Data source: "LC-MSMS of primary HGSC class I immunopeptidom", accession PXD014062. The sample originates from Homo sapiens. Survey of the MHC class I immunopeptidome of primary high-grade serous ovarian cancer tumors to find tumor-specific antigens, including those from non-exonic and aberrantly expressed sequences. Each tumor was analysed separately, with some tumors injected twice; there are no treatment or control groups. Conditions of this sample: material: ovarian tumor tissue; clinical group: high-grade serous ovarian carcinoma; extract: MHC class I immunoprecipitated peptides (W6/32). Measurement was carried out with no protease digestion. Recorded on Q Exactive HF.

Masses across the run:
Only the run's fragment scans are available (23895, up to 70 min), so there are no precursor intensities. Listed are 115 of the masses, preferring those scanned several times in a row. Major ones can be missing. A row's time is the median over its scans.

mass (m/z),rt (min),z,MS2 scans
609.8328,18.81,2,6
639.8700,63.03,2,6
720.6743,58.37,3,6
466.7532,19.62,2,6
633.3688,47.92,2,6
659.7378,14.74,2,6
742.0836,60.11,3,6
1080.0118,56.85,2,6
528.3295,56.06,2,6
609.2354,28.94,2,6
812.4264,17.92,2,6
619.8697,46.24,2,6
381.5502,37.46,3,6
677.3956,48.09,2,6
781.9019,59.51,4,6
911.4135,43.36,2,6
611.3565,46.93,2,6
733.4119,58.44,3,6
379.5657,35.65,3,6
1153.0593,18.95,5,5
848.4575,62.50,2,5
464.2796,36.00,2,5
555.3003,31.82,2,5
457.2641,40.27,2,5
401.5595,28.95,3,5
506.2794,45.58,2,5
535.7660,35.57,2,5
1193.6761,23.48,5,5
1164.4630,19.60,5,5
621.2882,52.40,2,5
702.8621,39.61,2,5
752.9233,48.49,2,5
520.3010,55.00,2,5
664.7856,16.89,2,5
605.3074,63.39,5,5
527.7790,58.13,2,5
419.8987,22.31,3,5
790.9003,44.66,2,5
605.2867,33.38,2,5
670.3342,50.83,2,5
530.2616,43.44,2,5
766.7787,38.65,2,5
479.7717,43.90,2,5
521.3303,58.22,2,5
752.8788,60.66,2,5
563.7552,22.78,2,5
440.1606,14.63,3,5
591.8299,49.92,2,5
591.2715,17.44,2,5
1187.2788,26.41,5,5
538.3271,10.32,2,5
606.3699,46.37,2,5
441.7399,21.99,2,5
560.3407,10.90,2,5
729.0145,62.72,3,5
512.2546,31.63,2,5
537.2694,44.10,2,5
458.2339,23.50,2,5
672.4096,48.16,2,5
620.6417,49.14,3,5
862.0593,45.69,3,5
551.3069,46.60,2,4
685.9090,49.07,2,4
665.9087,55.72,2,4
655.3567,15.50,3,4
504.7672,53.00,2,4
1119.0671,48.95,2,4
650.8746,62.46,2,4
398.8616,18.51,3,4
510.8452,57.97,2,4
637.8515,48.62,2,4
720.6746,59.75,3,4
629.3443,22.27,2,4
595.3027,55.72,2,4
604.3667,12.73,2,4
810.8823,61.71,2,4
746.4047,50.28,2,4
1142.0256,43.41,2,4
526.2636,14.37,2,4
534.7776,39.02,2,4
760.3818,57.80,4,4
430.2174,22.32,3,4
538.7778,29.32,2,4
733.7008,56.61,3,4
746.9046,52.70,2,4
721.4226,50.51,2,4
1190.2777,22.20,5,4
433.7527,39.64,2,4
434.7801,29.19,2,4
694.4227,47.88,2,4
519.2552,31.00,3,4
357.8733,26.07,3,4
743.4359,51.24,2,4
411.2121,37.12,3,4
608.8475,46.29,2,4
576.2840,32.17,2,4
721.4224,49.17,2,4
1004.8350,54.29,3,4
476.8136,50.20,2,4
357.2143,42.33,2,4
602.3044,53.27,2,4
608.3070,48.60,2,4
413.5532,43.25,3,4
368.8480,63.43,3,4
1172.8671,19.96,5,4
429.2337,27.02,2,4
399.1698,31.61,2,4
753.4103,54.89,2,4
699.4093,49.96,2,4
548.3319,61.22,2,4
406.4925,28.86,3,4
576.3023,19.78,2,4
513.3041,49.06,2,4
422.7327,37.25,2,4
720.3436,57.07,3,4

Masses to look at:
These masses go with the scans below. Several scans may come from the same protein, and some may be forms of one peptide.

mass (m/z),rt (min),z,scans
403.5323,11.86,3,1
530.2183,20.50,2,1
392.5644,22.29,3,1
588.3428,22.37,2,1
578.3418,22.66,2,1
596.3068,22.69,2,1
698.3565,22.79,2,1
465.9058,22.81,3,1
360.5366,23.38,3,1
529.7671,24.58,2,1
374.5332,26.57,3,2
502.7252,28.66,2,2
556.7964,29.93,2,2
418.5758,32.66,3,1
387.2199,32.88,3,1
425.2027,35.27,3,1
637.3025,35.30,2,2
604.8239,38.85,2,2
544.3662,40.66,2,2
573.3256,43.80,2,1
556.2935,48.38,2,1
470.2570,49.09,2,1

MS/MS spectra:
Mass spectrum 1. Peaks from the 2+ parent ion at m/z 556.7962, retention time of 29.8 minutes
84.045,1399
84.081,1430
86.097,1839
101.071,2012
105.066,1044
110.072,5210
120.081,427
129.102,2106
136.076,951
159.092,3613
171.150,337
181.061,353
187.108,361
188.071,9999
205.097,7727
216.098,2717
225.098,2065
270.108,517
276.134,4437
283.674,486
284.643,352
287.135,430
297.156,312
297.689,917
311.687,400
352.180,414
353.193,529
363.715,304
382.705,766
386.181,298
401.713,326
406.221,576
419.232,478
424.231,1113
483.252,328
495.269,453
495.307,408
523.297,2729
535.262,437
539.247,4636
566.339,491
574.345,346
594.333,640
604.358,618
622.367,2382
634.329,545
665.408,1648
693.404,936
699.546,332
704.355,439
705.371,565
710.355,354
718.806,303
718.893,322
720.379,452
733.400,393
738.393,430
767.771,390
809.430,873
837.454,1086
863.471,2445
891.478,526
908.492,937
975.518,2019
Proposed peptide: HSKAVVSQAW
Estimated probability: 99%
Competing matches: none in contention
Protein: Protein FAM83H (FAM83H, Q6ZRV2)
Fragment ions: 205.097 -> y1; 276.134 -> y2; 975.518 -> y9; 225.098 -> b2; 353.193 -> b3; 424.231 -> b4; 523.297 -> b5; 622.367 -> b6; 311.687 -> b6^2+; 837.454 -> b8; 419.232 -> b8^2+; 908.492 -> b9; 386.181 -> y3-H2O; 406.221 -> b4-H2O; 604.358 -> b6-H2O; 495.307 -> a5; 187.108 -> internal VS; 216.098 -> internal SQ; 287.135 -> internal SQA; 84.045 -> Imm-Q-NH3; 84.081 -> Imm-K-NH3; 101.071 -> Imm-Q; 110.072 -> Imm-H; 159.092 -> Imm-W

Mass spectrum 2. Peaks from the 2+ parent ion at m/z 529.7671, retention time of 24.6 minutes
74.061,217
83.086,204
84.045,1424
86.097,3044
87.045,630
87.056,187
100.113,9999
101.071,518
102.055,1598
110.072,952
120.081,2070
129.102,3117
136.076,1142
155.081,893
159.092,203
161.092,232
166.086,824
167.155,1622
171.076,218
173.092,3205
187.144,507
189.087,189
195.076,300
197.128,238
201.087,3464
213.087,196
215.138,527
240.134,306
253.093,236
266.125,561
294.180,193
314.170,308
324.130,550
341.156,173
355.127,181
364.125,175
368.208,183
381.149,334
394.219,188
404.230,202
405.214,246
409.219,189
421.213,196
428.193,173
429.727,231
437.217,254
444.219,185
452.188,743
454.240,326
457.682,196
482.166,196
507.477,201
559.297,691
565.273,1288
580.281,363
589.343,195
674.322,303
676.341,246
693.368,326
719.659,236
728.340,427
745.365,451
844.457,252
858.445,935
Proposed peptide: AELADHQKF
Estimated probability: 99%
Competing matches: none in contention
Protein: Histone-lysine N-methyltransferase MECOM (MECOM, Q03112)
Fragment ions: 166.086 -> y1; 294.180 -> y2; 559.297 -> y4; 674.322 -> y5; 745.365 -> y6; 858.445 -> y7; 429.727 -> y7^2+; 201.087 -> b2; 314.170 -> b3; 404.230 -> y3-H2O; 405.214 -> y3-NH3; 728.340 -> y6-NH3; 421.213 -> y7-NH3^2+; 173.092 -> a2; 324.130 -> internal ADH; 381.149 -> internal DHQ; 394.219 -> internal HQK; 452.188 -> internal ADHQ; 84.045 -> Imm-E-H2O; 86.097 -> Imm-L/I; 101.071 -> Imm-Q; 102.055 -> Imm-E; 110.072 -> Imm-H; 120.081 -> Imm-F

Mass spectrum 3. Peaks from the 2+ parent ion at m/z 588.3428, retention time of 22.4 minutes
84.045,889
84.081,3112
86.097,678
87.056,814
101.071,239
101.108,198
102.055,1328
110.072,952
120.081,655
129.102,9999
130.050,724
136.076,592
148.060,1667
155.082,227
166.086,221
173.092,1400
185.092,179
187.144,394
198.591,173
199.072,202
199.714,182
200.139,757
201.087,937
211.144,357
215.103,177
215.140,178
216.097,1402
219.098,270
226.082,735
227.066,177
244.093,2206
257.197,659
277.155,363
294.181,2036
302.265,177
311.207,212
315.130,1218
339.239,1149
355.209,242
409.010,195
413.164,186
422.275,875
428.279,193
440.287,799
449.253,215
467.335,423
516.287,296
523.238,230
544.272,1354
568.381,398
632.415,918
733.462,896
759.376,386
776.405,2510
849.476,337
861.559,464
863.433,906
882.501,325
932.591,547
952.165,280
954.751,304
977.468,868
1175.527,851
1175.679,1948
Proposed peptide: NEAKTPLKKF
Estimated probability: 99%
Competing matches: none in contention
Protein: Long-chain-fatty-acid--CoA ligase 5 (ACSL5, Q9ULC5)
Fragment ions: 166.086 -> y1; 294.181 -> y2; 422.275 -> y3; 632.415 -> y5; 733.462 -> y6; 861.559 -> y7; 932.591 -> y8; 244.093 -> b2; 315.130 -> b3; 544.272 -> b5; 882.501 -> b8; 277.155 -> y2-NH3; 226.082 -> b2-H2O; 227.066 -> b2-NH3; 87.056 -> a1; 216.097 -> a2; 1175.679 -> p; 339.239 -> internal PLK; 440.287 -> internal KTPL; 467.335 -> internal PLKK; 84.045 -> Imm-E-H2O; 84.081 -> Imm-K-NH3; 86.097 -> Imm-L/I; 101.108 -> Imm-K; 102.055 -> Imm-E; 120.081 -> Imm-F

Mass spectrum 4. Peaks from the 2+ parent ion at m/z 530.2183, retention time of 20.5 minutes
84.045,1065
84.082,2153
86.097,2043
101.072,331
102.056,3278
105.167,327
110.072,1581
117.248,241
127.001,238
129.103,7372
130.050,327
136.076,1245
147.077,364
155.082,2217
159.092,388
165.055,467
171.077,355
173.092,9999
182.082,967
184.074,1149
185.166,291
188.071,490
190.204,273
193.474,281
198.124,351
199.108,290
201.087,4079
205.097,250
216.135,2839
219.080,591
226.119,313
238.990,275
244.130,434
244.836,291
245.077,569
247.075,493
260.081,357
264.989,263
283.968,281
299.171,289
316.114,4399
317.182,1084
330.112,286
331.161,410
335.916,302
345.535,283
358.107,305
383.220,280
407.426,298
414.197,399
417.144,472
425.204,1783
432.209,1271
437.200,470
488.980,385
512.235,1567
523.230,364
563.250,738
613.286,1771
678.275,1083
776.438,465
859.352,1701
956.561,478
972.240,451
Proposed peptide: AEDMTSKDY
Estimated probability: 99%
Competing matches: none in contention
Protein: Protein arginine N-methyltransferase 1 (PRMT1, Q99873)
Fragment ions: 182.082 -> y1; 425.204 -> y3; 512.235 -> y4; 613.286 -> y5; 859.352 -> y7; 201.087 -> b2; 316.114 -> b3; 173.092 -> a2; 299.171 -> internal TSK-H2O; 317.182 -> internal TSK; 331.161 -> internal SKD; 432.209 -> internal TSKD; 84.045 -> Imm-E-H2O; 84.082 -> Imm-K-NH3; 102.056 -> Imm-E; 136.076 -> Imm-Y

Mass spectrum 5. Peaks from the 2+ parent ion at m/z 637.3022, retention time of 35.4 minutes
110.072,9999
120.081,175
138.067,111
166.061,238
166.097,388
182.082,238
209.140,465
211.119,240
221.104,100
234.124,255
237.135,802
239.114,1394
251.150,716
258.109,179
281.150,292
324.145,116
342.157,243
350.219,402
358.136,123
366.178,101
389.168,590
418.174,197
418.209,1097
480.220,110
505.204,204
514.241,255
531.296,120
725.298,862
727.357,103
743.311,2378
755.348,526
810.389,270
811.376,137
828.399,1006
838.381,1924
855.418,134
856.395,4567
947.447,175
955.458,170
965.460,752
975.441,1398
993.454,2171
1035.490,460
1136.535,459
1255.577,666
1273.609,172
Proposed peptide: HTFQNDIHVY
Estimated probability: 99%
Competing matches: none in contention
Protein: Delta(24)-sterol reductase (DHCR24, Q15392)
Fragment ions: 182.082 -> y1; 281.150 -> y2; 418.209 -> y3; 531.296 -> y4; 1035.490 -> y8; 1136.535 -> y9; 239.114 -> b2; 514.241 -> b4; 743.311 -> b6; 856.395 -> b7; 993.454 -> b8; 221.104 -> b2-H2O; 725.298 -> b6-H2O; 838.381 -> b7-H2O; 975.441 -> b8-H2O; 211.119 -> a2; 828.399 -> a7; 965.460 -> a8; 209.140 -> internal HV-CO; 237.135 -> internal HV; 251.150 -> internal IH; 350.219 -> internal IHV; 358.136 -> internal QND; 366.178 -> internal DIH; 480.220 -> internal NDIH; 505.204 -> internal FQND; 110.072 -> Imm-H; 120.081 -> Imm-F

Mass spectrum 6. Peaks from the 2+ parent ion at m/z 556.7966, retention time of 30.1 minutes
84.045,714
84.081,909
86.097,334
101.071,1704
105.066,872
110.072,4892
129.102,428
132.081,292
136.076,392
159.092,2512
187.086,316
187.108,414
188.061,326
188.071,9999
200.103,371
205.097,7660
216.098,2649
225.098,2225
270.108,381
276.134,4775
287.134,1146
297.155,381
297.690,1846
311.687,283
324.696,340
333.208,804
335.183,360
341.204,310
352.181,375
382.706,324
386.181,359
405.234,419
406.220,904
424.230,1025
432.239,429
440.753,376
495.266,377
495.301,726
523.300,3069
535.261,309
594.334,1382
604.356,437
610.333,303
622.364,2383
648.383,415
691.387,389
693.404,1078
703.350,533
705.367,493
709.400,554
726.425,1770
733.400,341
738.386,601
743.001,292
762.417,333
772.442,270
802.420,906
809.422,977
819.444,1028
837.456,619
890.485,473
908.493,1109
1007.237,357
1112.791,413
Same precursor as scan 1 and at about the same time. The peaks in common include that scan's b4, b5, b6, b6^2+, b8, b9, y1 and y2.
Proposed peptide: HSKAVVSQAW
Estimated probability: 99%
Competing matches: none in contention
Protein: Protein FAM83H (FAM83H, Q6ZRV2)
Fragment ions: 205.097 -> y1; 276.134 -> y2; 225.098 -> b2; 424.230 -> b4; 523.300 -> b5; 622.364 -> b6; 311.687 -> b6^2+; 709.400 -> b7; 837.456 -> b8; 908.493 -> b9; 187.086 -> y1-H2O; 386.181 -> y3-H2O; 335.183 -> b3-H2O; 406.220 -> b4-H2O; 604.356 -> b6-H2O; 691.387 -> b7-H2O; 819.444 -> b8-H2O; 890.485 -> b9-H2O; 495.301 -> a5; 187.108 -> internal VS; 200.103 -> internal QA; 216.098 -> internal SQ; 287.134 -> internal SQA; 84.045 -> Imm-Q-NH3; 84.081 -> Imm-K-NH3; 101.071 -> Imm-Q; 110.072 -> Imm-H; 159.092 -> Imm-W

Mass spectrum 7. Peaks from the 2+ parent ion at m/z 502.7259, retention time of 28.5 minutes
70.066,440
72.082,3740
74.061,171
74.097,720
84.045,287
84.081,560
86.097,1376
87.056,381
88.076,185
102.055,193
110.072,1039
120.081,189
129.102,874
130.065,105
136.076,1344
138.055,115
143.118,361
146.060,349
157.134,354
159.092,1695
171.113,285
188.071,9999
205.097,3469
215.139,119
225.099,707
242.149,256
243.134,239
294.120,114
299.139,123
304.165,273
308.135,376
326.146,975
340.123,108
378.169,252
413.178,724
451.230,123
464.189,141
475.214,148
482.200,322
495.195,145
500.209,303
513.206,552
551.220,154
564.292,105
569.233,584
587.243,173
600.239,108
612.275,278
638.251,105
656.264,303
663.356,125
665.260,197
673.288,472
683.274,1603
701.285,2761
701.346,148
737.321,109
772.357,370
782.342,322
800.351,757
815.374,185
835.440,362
Proposed peptide: TSHSSSNVW
Estimated probability: 99%
Competing matches: none in contention
Protein: Histone-lysine N-methyltransferase MECOM (MECOM, Q03112)
Fragment ions: 205.097 -> y1; 304.165 -> y2; 326.146 -> b3; 413.178 -> b4; 500.209 -> b5; 587.243 -> b6; 701.285 -> b7; 800.351 -> b8; 308.135 -> b3-H2O; 482.200 -> b5-H2O; 569.233 -> b6-H2O; 683.274 -> b7-H2O; 782.342 -> b8-H2O; 74.061 -> a1; 673.288 -> a7; 772.357 -> a8; 225.099 -> internal SH; 72.082 -> Imm-V; 87.056 -> Imm-N; 110.072 -> Imm-H; 159.092 -> Imm-W

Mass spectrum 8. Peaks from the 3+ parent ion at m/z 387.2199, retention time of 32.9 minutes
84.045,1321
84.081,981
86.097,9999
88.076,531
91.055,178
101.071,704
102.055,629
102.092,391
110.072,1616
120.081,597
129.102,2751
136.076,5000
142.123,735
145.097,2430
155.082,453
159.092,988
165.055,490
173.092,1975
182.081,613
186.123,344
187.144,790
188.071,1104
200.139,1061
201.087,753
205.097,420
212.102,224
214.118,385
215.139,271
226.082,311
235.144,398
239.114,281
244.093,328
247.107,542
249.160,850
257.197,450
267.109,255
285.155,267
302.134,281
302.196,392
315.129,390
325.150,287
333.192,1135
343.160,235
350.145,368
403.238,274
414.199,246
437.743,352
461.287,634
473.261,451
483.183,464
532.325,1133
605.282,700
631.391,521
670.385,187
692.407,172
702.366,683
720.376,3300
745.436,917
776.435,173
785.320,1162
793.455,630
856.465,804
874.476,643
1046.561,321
Proposed peptide: ITAENVAKKW
Estimated probability: 99%
Competing matches: none in contention
Protein: Acetyl-CoA acetyltransferase, cytosolic (ACAT2, Q9BWD1)
Fragment ions: 205.097 -> y1; 333.192 -> y2; 461.287 -> y3; 532.325 -> y4; 631.391 -> y5; 745.436 -> y6; 874.476 -> y7; 437.743 -> y7^2+; 473.261 -> y8^2+; 1046.561 -> y9; 215.139 -> b2; 856.465 -> y7-H2O; 187.144 -> a2; 285.155 -> internal NVA; 302.134 -> internal TAE; 315.129 -> internal AEN; 325.150 -> internal ENV-H2O; 343.160 -> internal ENV; 414.199 -> internal AENV; 84.045 -> Imm-E-H2O; 84.081 -> Imm-K-NH3; 86.097 -> Imm-L/I; 102.055 -> Imm-E; 159.092 -> Imm-W

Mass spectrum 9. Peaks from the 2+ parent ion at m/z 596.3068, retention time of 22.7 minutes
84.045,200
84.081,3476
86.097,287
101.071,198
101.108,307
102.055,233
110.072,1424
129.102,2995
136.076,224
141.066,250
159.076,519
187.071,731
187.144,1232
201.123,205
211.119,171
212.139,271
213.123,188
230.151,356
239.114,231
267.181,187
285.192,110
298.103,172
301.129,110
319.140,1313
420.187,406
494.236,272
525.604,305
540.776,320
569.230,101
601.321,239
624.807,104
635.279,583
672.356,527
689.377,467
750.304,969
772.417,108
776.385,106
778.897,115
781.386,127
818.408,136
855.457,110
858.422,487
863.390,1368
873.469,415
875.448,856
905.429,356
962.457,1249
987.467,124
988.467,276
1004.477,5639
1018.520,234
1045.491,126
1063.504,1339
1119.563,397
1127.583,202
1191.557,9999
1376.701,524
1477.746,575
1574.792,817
Proposed peptide: KTVIDSQTHY
Estimated probability: 99%
Competing matches: none in contention
Protein: Transmembrane emp24 domain-containing protein 3 (TMED3, Q9Y3Q3)
Fragment ions: 319.140 -> y2; 420.187 -> y3; 635.279 -> y5; 750.304 -> y6; 863.390 -> y7; 962.457 -> y8; 1063.504 -> y9; 230.151 -> b2; 772.417 -> b7; 873.469 -> b8; 301.129 -> y2-H2O; 1045.491 -> y9-H2O; 212.139 -> b2-H2O; 213.123 -> b2-NH3; 855.457 -> b8-H2O; 101.108 -> a1; 84.045 -> Imm-Q-NH3; 84.081 -> Imm-K-NH3; 86.097 -> Imm-L/I; 101.071 -> Imm-Q; 110.072 -> Imm-H; 136.076 -> Imm-Y

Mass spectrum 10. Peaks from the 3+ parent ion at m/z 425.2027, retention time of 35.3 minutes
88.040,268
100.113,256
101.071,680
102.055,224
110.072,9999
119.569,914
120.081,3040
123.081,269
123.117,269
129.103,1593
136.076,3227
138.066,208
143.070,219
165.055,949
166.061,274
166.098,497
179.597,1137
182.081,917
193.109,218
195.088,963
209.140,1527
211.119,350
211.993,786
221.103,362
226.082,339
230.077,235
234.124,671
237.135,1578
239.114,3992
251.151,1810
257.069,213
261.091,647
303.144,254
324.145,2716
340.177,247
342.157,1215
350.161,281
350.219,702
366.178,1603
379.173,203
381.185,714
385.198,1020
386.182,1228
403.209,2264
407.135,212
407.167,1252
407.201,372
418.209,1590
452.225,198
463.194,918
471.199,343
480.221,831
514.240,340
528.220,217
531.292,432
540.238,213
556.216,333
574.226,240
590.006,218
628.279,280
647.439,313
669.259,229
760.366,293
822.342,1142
Same neutral mass as scan 5, at another charge and at about the same time. The peaks in common include scan 5's b2, b4, y1, y3 and y4.
Proposed peptide: HTFQNDIHVY
Estimated probability: 99%
Competing matches: none in contention
Protein: Delta(24)-sterol reductase (DHCR24, Q15392)
Fragment ions: 182.081 -> y1; 418.209 -> y3; 531.292 -> y4; 760.366 -> y6; 239.114 -> b2; 386.182 -> b3; 514.240 -> b4; 628.279 -> b5; 221.103 -> b2-H2O; 211.119 -> a2; 209.140 -> internal HV-CO; 230.077 -> internal ND; 237.135 -> internal HV; 251.151 -> internal IH; 350.219 -> internal IHV; 366.178 -> internal DIH; 480.221 -> internal NDIH; 88.040 -> Imm-D; 101.071 -> Imm-Q; 110.072 -> Imm-H; 120.081 -> Imm-F; 136.076 -> Imm-Y

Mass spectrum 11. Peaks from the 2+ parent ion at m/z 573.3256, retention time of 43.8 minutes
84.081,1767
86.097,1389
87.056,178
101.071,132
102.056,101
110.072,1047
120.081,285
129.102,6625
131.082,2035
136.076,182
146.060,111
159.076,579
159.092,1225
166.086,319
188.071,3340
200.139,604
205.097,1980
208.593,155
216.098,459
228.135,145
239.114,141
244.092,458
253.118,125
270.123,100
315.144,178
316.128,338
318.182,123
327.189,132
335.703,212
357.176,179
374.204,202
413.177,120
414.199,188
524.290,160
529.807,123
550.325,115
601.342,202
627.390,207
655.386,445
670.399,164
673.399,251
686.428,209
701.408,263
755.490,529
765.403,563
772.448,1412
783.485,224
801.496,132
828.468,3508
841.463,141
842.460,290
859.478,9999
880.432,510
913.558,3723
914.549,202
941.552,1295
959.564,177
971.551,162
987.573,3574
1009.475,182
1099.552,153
Proposed peptide: SAKSARLNLW
Estimated probability: 99%
Competing matches: none in contention
Protein: Staphylococcal nuclease domain-containing protein 1 (SND1, Q7KZF4)
Fragment ions: 205.097 -> y1; 318.182 -> y2; 701.408 -> y5; 772.448 -> y6; 859.478 -> y7; 987.573 -> y8; 529.807 -> y9^2+; 159.076 -> b2; 374.204 -> b4; 601.342 -> b6; 828.468 -> b8; 941.552 -> b9; 841.463 -> y7-H2O; 842.460 -> y7-NH3; 357.176 -> b4-NH3; 131.082 -> a2; 913.558 -> a9; 200.139 -> internal AK; 228.135 -> internal LN; 84.081 -> Imm-K-NH3; 86.097 -> Imm-L/I; 87.056 -> Imm-N; 159.092 -> Imm-W

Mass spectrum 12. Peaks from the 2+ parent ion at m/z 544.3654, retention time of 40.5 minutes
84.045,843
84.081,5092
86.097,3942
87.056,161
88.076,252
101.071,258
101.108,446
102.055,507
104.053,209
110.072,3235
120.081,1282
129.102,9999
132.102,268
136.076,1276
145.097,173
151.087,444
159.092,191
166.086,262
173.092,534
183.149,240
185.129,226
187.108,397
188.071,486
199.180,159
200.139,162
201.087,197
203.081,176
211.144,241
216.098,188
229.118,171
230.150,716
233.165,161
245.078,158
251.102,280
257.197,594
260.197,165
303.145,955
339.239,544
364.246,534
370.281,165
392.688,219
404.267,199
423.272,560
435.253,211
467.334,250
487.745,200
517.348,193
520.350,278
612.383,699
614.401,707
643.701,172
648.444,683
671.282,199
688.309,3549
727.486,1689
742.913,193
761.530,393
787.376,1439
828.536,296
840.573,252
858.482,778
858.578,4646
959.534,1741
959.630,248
Proposed peptide: KTPLKKFLL
Estimated probability: 99%
Competing matches: none in contention
Protein: Long-chain-fatty-acid--CoA ligase 5 (ACSL5, Q9ULC5)
Fragment ions: 132.102 -> y1; 520.350 -> y4; 648.444 -> y5; 761.530 -> y6; 858.578 -> y7; 959.630 -> y8; 230.150 -> b2; 101.108 -> a1; 339.239 -> internal PLK; 370.281 -> internal LKK; 404.267 -> internal KKF; 467.334 -> internal PLKK; 517.348 -> internal LKKF; 614.401 -> internal PLKKF; 727.486 -> internal PLKKFL; 84.081 -> Imm-K-NH3; 86.097 -> Imm-L/I; 120.081 -> Imm-F

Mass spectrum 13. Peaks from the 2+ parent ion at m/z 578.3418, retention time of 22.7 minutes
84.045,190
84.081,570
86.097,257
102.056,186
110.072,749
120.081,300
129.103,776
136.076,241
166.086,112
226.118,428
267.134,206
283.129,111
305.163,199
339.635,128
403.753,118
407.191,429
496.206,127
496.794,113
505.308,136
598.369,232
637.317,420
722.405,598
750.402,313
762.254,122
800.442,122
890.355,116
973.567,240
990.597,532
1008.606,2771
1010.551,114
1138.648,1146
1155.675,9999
Proposed peptide: KARLEVHRF
Estimated probability: 90%
Competing matches: none in contention
Protein: 40S small subunit processome assembly factor 1 (FSAF1, Q8NDD1)
Fragment ions: 166.086 -> y1; 800.442 -> y6; 598.369 -> b5; 990.597 -> b8; 305.163 -> y2-NH3; 1010.551 -> y8-NH3; 973.567 -> b8-NH3; 1155.675 -> p; 84.045 -> Imm-E-H2O; 84.081 -> Imm-K-NH3; 86.097 -> Imm-L/I; 102.056 -> Imm-E; 110.072 -> Imm-H; 120.081 -> Imm-F

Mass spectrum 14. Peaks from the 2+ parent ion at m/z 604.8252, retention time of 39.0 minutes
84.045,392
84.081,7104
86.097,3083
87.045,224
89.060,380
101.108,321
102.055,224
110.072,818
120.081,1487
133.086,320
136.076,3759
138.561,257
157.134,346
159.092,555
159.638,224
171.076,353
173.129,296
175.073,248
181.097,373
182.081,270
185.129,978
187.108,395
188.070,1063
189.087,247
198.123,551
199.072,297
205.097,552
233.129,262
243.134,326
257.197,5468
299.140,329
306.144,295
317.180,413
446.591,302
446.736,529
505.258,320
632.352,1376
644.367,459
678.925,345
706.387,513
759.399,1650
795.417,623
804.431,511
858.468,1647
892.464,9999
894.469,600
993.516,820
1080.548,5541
Proposed peptide: KSTPYTAVRW
Estimated probability: 99%
Competing matches: none in contention
Protein: Protein RER1 (RER1, O15258)
Fragment ions: 205.097 -> y1; 632.352 -> y5; 795.417 -> y6; 892.464 -> y7; 446.736 -> y7^2+; 993.516 -> y8; 1080.548 -> y9; 317.180 -> b3; 198.123 -> b2-H2O; 101.108 -> a1; 171.076 -> internal ST-H2O; 189.087 -> internal ST; 84.081 -> Imm-K-NH3; 136.076 -> Imm-Y; 159.092 -> Imm-W

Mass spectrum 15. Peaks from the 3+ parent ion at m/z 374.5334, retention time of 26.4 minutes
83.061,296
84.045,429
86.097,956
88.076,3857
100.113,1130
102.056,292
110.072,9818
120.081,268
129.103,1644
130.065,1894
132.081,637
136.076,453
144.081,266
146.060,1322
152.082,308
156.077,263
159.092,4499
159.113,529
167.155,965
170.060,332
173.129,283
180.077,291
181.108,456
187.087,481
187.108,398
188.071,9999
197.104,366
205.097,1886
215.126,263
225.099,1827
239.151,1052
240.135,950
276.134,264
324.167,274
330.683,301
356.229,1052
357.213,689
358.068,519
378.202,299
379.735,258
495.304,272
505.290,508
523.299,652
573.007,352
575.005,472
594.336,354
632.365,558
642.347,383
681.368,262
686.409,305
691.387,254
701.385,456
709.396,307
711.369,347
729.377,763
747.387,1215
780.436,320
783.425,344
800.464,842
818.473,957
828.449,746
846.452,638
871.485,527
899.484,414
Proposed peptide: HSAKVHSVAW
Estimated probability: 99%
Competing matches: none in contention
Protein: THO complex subunit 3 (THOC3, Q96J01)
Fragment ions: 205.097 -> y1; 276.134 -> y2; 225.099 -> b2; 523.299 -> b5; 330.683 -> b6^2+; 747.387 -> b7; 846.452 -> b8; 187.087 -> y1-H2O; 505.290 -> b5-H2O; 642.347 -> b6-H2O; 729.377 -> b7-H2O; 828.449 -> b8-H2O; 899.484 -> b9-H2O; 197.104 -> a2; 495.304 -> a5; 324.167 -> internal VHS; 110.072 -> Imm-H; 159.092 -> Imm-W

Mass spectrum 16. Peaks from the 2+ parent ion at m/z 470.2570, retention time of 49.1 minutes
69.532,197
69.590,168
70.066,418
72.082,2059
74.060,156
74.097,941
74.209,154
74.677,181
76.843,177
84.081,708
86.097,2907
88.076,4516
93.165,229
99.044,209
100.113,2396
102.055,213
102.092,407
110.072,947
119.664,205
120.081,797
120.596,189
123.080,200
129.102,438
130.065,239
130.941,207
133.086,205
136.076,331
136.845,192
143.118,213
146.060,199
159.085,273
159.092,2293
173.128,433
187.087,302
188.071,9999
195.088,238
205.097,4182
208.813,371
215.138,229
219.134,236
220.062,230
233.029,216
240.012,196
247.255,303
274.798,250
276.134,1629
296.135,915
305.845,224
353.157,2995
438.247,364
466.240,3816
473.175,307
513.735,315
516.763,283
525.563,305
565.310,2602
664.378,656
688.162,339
Proposed peptide: SAHGIVVAW
Estimated probability: 99%
Competing matches: none in contention
Protein: Ribosomal biogenesis protein LAS1L (LAS1L, Q9Y4W2)
Fragment ions: 205.097 -> y1; 276.134 -> y2; 296.135 -> b3; 353.157 -> b4; 466.240 -> b5; 565.310 -> b6; 664.378 -> b7; 187.087 -> y1-H2O; 438.247 -> a5; 195.088 -> internal HG; 72.082 -> Imm-V; 86.097 -> Imm-L/I; 110.072 -> Imm-H; 159.092 -> Imm-W

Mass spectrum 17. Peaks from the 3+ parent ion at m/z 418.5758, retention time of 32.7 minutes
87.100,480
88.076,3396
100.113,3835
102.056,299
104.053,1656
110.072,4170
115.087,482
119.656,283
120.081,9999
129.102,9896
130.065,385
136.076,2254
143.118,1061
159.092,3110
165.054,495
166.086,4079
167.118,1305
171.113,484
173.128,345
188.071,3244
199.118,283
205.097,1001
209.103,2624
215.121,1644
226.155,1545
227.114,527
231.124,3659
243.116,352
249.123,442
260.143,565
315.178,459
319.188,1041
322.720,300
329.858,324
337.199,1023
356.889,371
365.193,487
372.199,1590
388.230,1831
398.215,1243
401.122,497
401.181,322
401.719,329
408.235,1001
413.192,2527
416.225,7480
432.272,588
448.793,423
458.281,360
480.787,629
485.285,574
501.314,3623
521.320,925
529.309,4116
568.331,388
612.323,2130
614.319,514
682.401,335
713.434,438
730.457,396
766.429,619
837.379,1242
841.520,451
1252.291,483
Proposed peptide: RGTTILAKHAW
Estimated probability: 99%
Competing matches: none in contention
Protein: Vesicle-associated membrane protein 7 (VAMP7, P51809)
Fragment ions: 205.097 -> y1; 413.192 -> y3; 612.323 -> y5; 315.178 -> b3; 416.225 -> b4; 529.309 -> b5; 713.434 -> b7; 841.520 -> b8; 398.215 -> b4-H2O; 480.787 -> b9-H2O^2+; 388.230 -> a4; 501.314 -> a5; 337.199 -> internal AKH; 408.235 -> internal AKHA; 110.072 -> Imm-H; 159.092 -> Imm-W

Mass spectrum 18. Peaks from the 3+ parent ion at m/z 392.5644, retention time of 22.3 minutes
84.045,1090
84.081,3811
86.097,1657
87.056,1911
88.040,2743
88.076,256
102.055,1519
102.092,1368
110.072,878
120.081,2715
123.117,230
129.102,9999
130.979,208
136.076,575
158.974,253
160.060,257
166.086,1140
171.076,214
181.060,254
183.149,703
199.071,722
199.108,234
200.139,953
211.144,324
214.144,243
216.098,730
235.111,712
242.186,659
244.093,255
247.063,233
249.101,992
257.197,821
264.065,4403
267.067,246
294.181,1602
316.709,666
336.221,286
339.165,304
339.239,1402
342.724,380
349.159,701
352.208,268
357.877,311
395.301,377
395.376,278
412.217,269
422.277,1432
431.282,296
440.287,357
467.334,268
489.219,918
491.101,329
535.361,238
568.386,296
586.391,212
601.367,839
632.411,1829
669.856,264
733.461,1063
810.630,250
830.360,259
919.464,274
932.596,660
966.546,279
The same neutral mass as scan 3, at another charge and at about the same time. The peaks in common include that scan's b2, y1, y2, y3, y5, y6 and y8.
Proposed peptide: NEAKTPLKKF
Estimated probability: 99%
Competing matches: none in contention
Protein: Long-chain-fatty-acid--CoA ligase 5 (ACSL5, Q9ULC5)
Fragment ions: 166.086 -> y1; 294.181 -> y2; 422.277 -> y3; 535.361 -> y4; 632.411 -> y5; 316.709 -> y5^2+; 733.461 -> y6; 431.282 -> y7^2+; 932.596 -> y8; 244.093 -> b2; 87.056 -> a1; 216.098 -> a2; 339.239 -> internal PLK; 440.287 -> internal KTPL; 467.334 -> internal PLKK; 84.045 -> Imm-E-H2O; 84.081 -> Imm-K-NH3; 86.097 -> Imm-L/I; 102.055 -> Imm-E; 120.081 -> Imm-F

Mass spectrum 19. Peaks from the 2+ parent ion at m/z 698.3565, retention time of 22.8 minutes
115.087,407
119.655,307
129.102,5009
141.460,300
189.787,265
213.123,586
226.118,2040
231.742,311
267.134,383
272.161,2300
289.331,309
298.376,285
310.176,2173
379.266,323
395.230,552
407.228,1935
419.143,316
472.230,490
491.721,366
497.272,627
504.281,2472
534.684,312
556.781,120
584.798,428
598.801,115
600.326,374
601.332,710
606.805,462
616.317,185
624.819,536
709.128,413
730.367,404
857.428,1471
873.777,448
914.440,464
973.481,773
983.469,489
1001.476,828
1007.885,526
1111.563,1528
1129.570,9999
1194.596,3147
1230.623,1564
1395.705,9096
Proposed peptide: REWKEQGSKTF
Estimated probability: 99%
Competing matches: none in contention
Protein: Delta(24)-sterol reductase (DHCR24, Q15392)
Fragment ions: 267.134 -> y2; 395.230 -> y3; 472.230 -> b3; 600.326 -> b4; 857.428 -> b6; 914.440 -> b7; 1001.476 -> b8; 1129.570 -> b9; 1230.623 -> b10; 983.469 -> b8-H2O; 1111.563 -> b9-H2O; 556.781 -> b9-NH3^2+; 606.805 -> b10-H2O^2+; 973.481 -> a8; 1395.705 -> p

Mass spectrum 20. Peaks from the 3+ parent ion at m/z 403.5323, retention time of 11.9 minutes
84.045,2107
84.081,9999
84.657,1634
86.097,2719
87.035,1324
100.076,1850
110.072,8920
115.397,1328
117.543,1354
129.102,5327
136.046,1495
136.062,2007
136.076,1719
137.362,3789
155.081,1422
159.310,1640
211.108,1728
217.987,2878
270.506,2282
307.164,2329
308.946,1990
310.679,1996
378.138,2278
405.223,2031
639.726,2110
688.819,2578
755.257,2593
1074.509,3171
Proposed peptide: no peptide assigned

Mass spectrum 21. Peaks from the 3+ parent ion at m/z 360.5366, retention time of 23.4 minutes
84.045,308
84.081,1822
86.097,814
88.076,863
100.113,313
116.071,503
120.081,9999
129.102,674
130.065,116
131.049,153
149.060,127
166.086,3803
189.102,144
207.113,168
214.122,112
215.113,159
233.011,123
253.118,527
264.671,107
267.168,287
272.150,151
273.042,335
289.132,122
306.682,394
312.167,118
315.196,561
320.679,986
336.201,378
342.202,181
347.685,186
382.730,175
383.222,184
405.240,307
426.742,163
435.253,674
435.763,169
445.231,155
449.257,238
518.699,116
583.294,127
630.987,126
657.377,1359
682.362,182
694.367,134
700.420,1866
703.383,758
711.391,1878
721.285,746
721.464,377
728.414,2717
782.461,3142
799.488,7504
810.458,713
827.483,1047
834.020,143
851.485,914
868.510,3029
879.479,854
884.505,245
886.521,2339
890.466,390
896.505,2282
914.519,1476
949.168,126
Proposed peptide: KSRREAVSF
Estimated probability: 99%
Competing matches: none in contention
Protein: InaD-like protein (PATJ, Q8NI35)
Fragment ions: 166.086 -> y1; 253.118 -> y2; 264.671 -> b4^2+; 657.377 -> b5; 728.414 -> b6; 827.483 -> b7; 914.519 -> b8; 320.679 -> b5-NH3^2+; 711.391 -> b6-NH3; 810.458 -> b7-NH3; 405.240 -> b7-H2O^2+; 896.505 -> b8-H2O; 700.420 -> a6; 799.488 -> a7; 886.521 -> a8; 84.045 -> Imm-E-H2O; 84.081 -> Imm-K-NH3; 120.081 -> Imm-F

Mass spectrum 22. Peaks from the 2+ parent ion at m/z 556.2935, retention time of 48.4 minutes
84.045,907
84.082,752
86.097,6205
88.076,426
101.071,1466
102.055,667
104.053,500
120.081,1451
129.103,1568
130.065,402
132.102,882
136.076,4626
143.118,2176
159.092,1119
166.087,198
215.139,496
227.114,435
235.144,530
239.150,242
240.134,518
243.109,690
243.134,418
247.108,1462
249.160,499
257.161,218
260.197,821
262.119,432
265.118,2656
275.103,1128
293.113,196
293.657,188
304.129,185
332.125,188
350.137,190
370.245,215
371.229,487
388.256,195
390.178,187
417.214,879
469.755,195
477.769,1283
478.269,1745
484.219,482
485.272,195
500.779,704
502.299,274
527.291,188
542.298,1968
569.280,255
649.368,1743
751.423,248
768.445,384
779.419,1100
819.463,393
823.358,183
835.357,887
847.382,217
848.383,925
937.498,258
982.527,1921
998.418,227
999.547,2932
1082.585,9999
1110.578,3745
Proposed peptide: EYGIFNQKI
Estimated probability: 99%
Competing matches: none in contention
Protein: Glycogen phosphorylase, liver form (PYGL, P06737)
Fragment ions: 132.102 -> y1; 260.197 -> y2; 388.256 -> y3; 502.299 -> y4; 649.368 -> y5; 293.113 -> b2; 350.137 -> b3; 370.245 -> y3-H2O; 371.229 -> y3-NH3; 485.272 -> y4-NH3; 275.103 -> b2-H2O; 332.125 -> b3-H2O; 835.357 -> b7-NH3; 102.055 -> a1; 265.118 -> a2; 390.178 -> internal FNQ; 84.045 -> Imm-E-H2O; 84.082 -> Imm-K-NH3; 86.097 -> Imm-L/I; 101.071 -> Imm-Q; 120.081 -> Imm-F; 136.076 -> Imm-Y

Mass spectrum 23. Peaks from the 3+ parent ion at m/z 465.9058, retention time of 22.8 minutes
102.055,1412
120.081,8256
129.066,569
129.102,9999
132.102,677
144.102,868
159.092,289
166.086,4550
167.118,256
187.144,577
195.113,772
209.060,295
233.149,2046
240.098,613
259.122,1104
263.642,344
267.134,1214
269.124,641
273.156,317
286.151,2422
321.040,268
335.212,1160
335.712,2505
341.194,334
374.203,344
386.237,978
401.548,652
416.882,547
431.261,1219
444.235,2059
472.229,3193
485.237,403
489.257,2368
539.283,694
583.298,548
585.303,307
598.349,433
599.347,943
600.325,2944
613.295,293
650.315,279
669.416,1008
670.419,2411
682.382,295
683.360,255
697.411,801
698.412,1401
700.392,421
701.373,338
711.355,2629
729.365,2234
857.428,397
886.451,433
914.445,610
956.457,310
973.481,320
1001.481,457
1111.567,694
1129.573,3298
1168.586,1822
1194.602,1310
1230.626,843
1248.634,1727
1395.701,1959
The same neutral mass as scan 19, in a different charge state and at about the same time. Shared peaks include scan 19's b3, b4, b6, b7, b8, b9, b10 and y2.
Proposed peptide: REWKEQGSKTF
Estimated probability: 99%
Competing matches: none in contention
Protein: Delta(24)-sterol reductase (DHCR24, Q15392)
Fragment ions: 166.086 -> y1; 267.134 -> y2; 539.283 -> y5; 286.151 -> b2; 472.229 -> b3; 600.325 -> b4; 729.365 -> b5; 857.428 -> b6; 914.445 -> b7; 1001.481 -> b8; 1129.573 -> b9; 1230.626 -> b10; 650.315 -> y6-NH3; 269.124 -> b2-NH3; 583.298 -> b4-NH3; 711.355 -> b5-H2O; 1111.567 -> b9-H2O; 444.235 -> a3; 701.373 -> a5; 886.451 -> a7; 973.481 -> a8; 1395.701 -> p; 273.156 -> internal GSK; 374.203 -> internal GSKT; 102.055 -> Imm-E; 120.081 -> Imm-F; 159.092 -> Imm-W

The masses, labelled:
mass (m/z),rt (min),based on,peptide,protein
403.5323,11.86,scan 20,no label,-
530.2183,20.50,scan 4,AEDMTSKDY,PRMT1
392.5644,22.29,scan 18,NEAKTPLKKF,ACSL5
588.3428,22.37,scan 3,NEAKTPLKKF,ACSL5
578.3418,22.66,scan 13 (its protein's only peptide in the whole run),KARLEVHRF,FSAF1 (rests on one peptide)
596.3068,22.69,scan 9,KTVIDSQTHY,TMED3
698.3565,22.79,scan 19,REWKEQGSKTF,DHCR24
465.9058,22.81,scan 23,REWKEQGSKTF,DHCR24
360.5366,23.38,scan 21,KSRREAVSF,PATJ
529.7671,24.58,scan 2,AELADHQKF,MECOM
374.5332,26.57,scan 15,HSAKVHSVAW,THOC3
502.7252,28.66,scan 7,TSHSSSNVW,MECOM
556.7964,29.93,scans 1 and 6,HSKAVVSQAW,FAM83H
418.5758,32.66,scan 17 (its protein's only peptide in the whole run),RGTTILAKHAW,VAMP7 (rests on one peptide)
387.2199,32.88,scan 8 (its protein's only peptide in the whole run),ITAENVAKKW,ACAT2 (rests on one peptide)
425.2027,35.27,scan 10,HTFQNDIHVY,DHCR24
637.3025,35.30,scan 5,HTFQNDIHVY,DHCR24
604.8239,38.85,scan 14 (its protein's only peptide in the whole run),KSTPYTAVRW,RER1 (rests on one peptide)
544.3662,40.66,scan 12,KTPLKKFLL,ACSL5
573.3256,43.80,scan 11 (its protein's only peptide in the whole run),SAKSARLNLW,SND1 (rests on one peptide)
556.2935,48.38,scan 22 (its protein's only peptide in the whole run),EYGIFNQKI,PYGL (rests on one peptide)
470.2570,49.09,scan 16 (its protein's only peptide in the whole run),SAHGIVVAW,LAS1L (rests on one peptide)

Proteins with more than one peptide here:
- Scans 2 and 7: 2 peptides of Histone-lysine N-methyltransferase MECOM (MECOM, Q03112). These scans cover residues 222-230 and 1203-1211 of its 1230 residues.
- Scans 3, 12 and 18: 2 peptides of Long-chain-fatty-acid--CoA ligase 5 (ACSL5, Q9ULC5). These scans cover residues 364-375 of its 683 residues.
- Scans 5, 10, 19 and 23: 2 peptides of Delta(24)-sterol reductase (DHCR24, Q15392). These scans cover residues 79-89 and 399-408 of its 516 residues.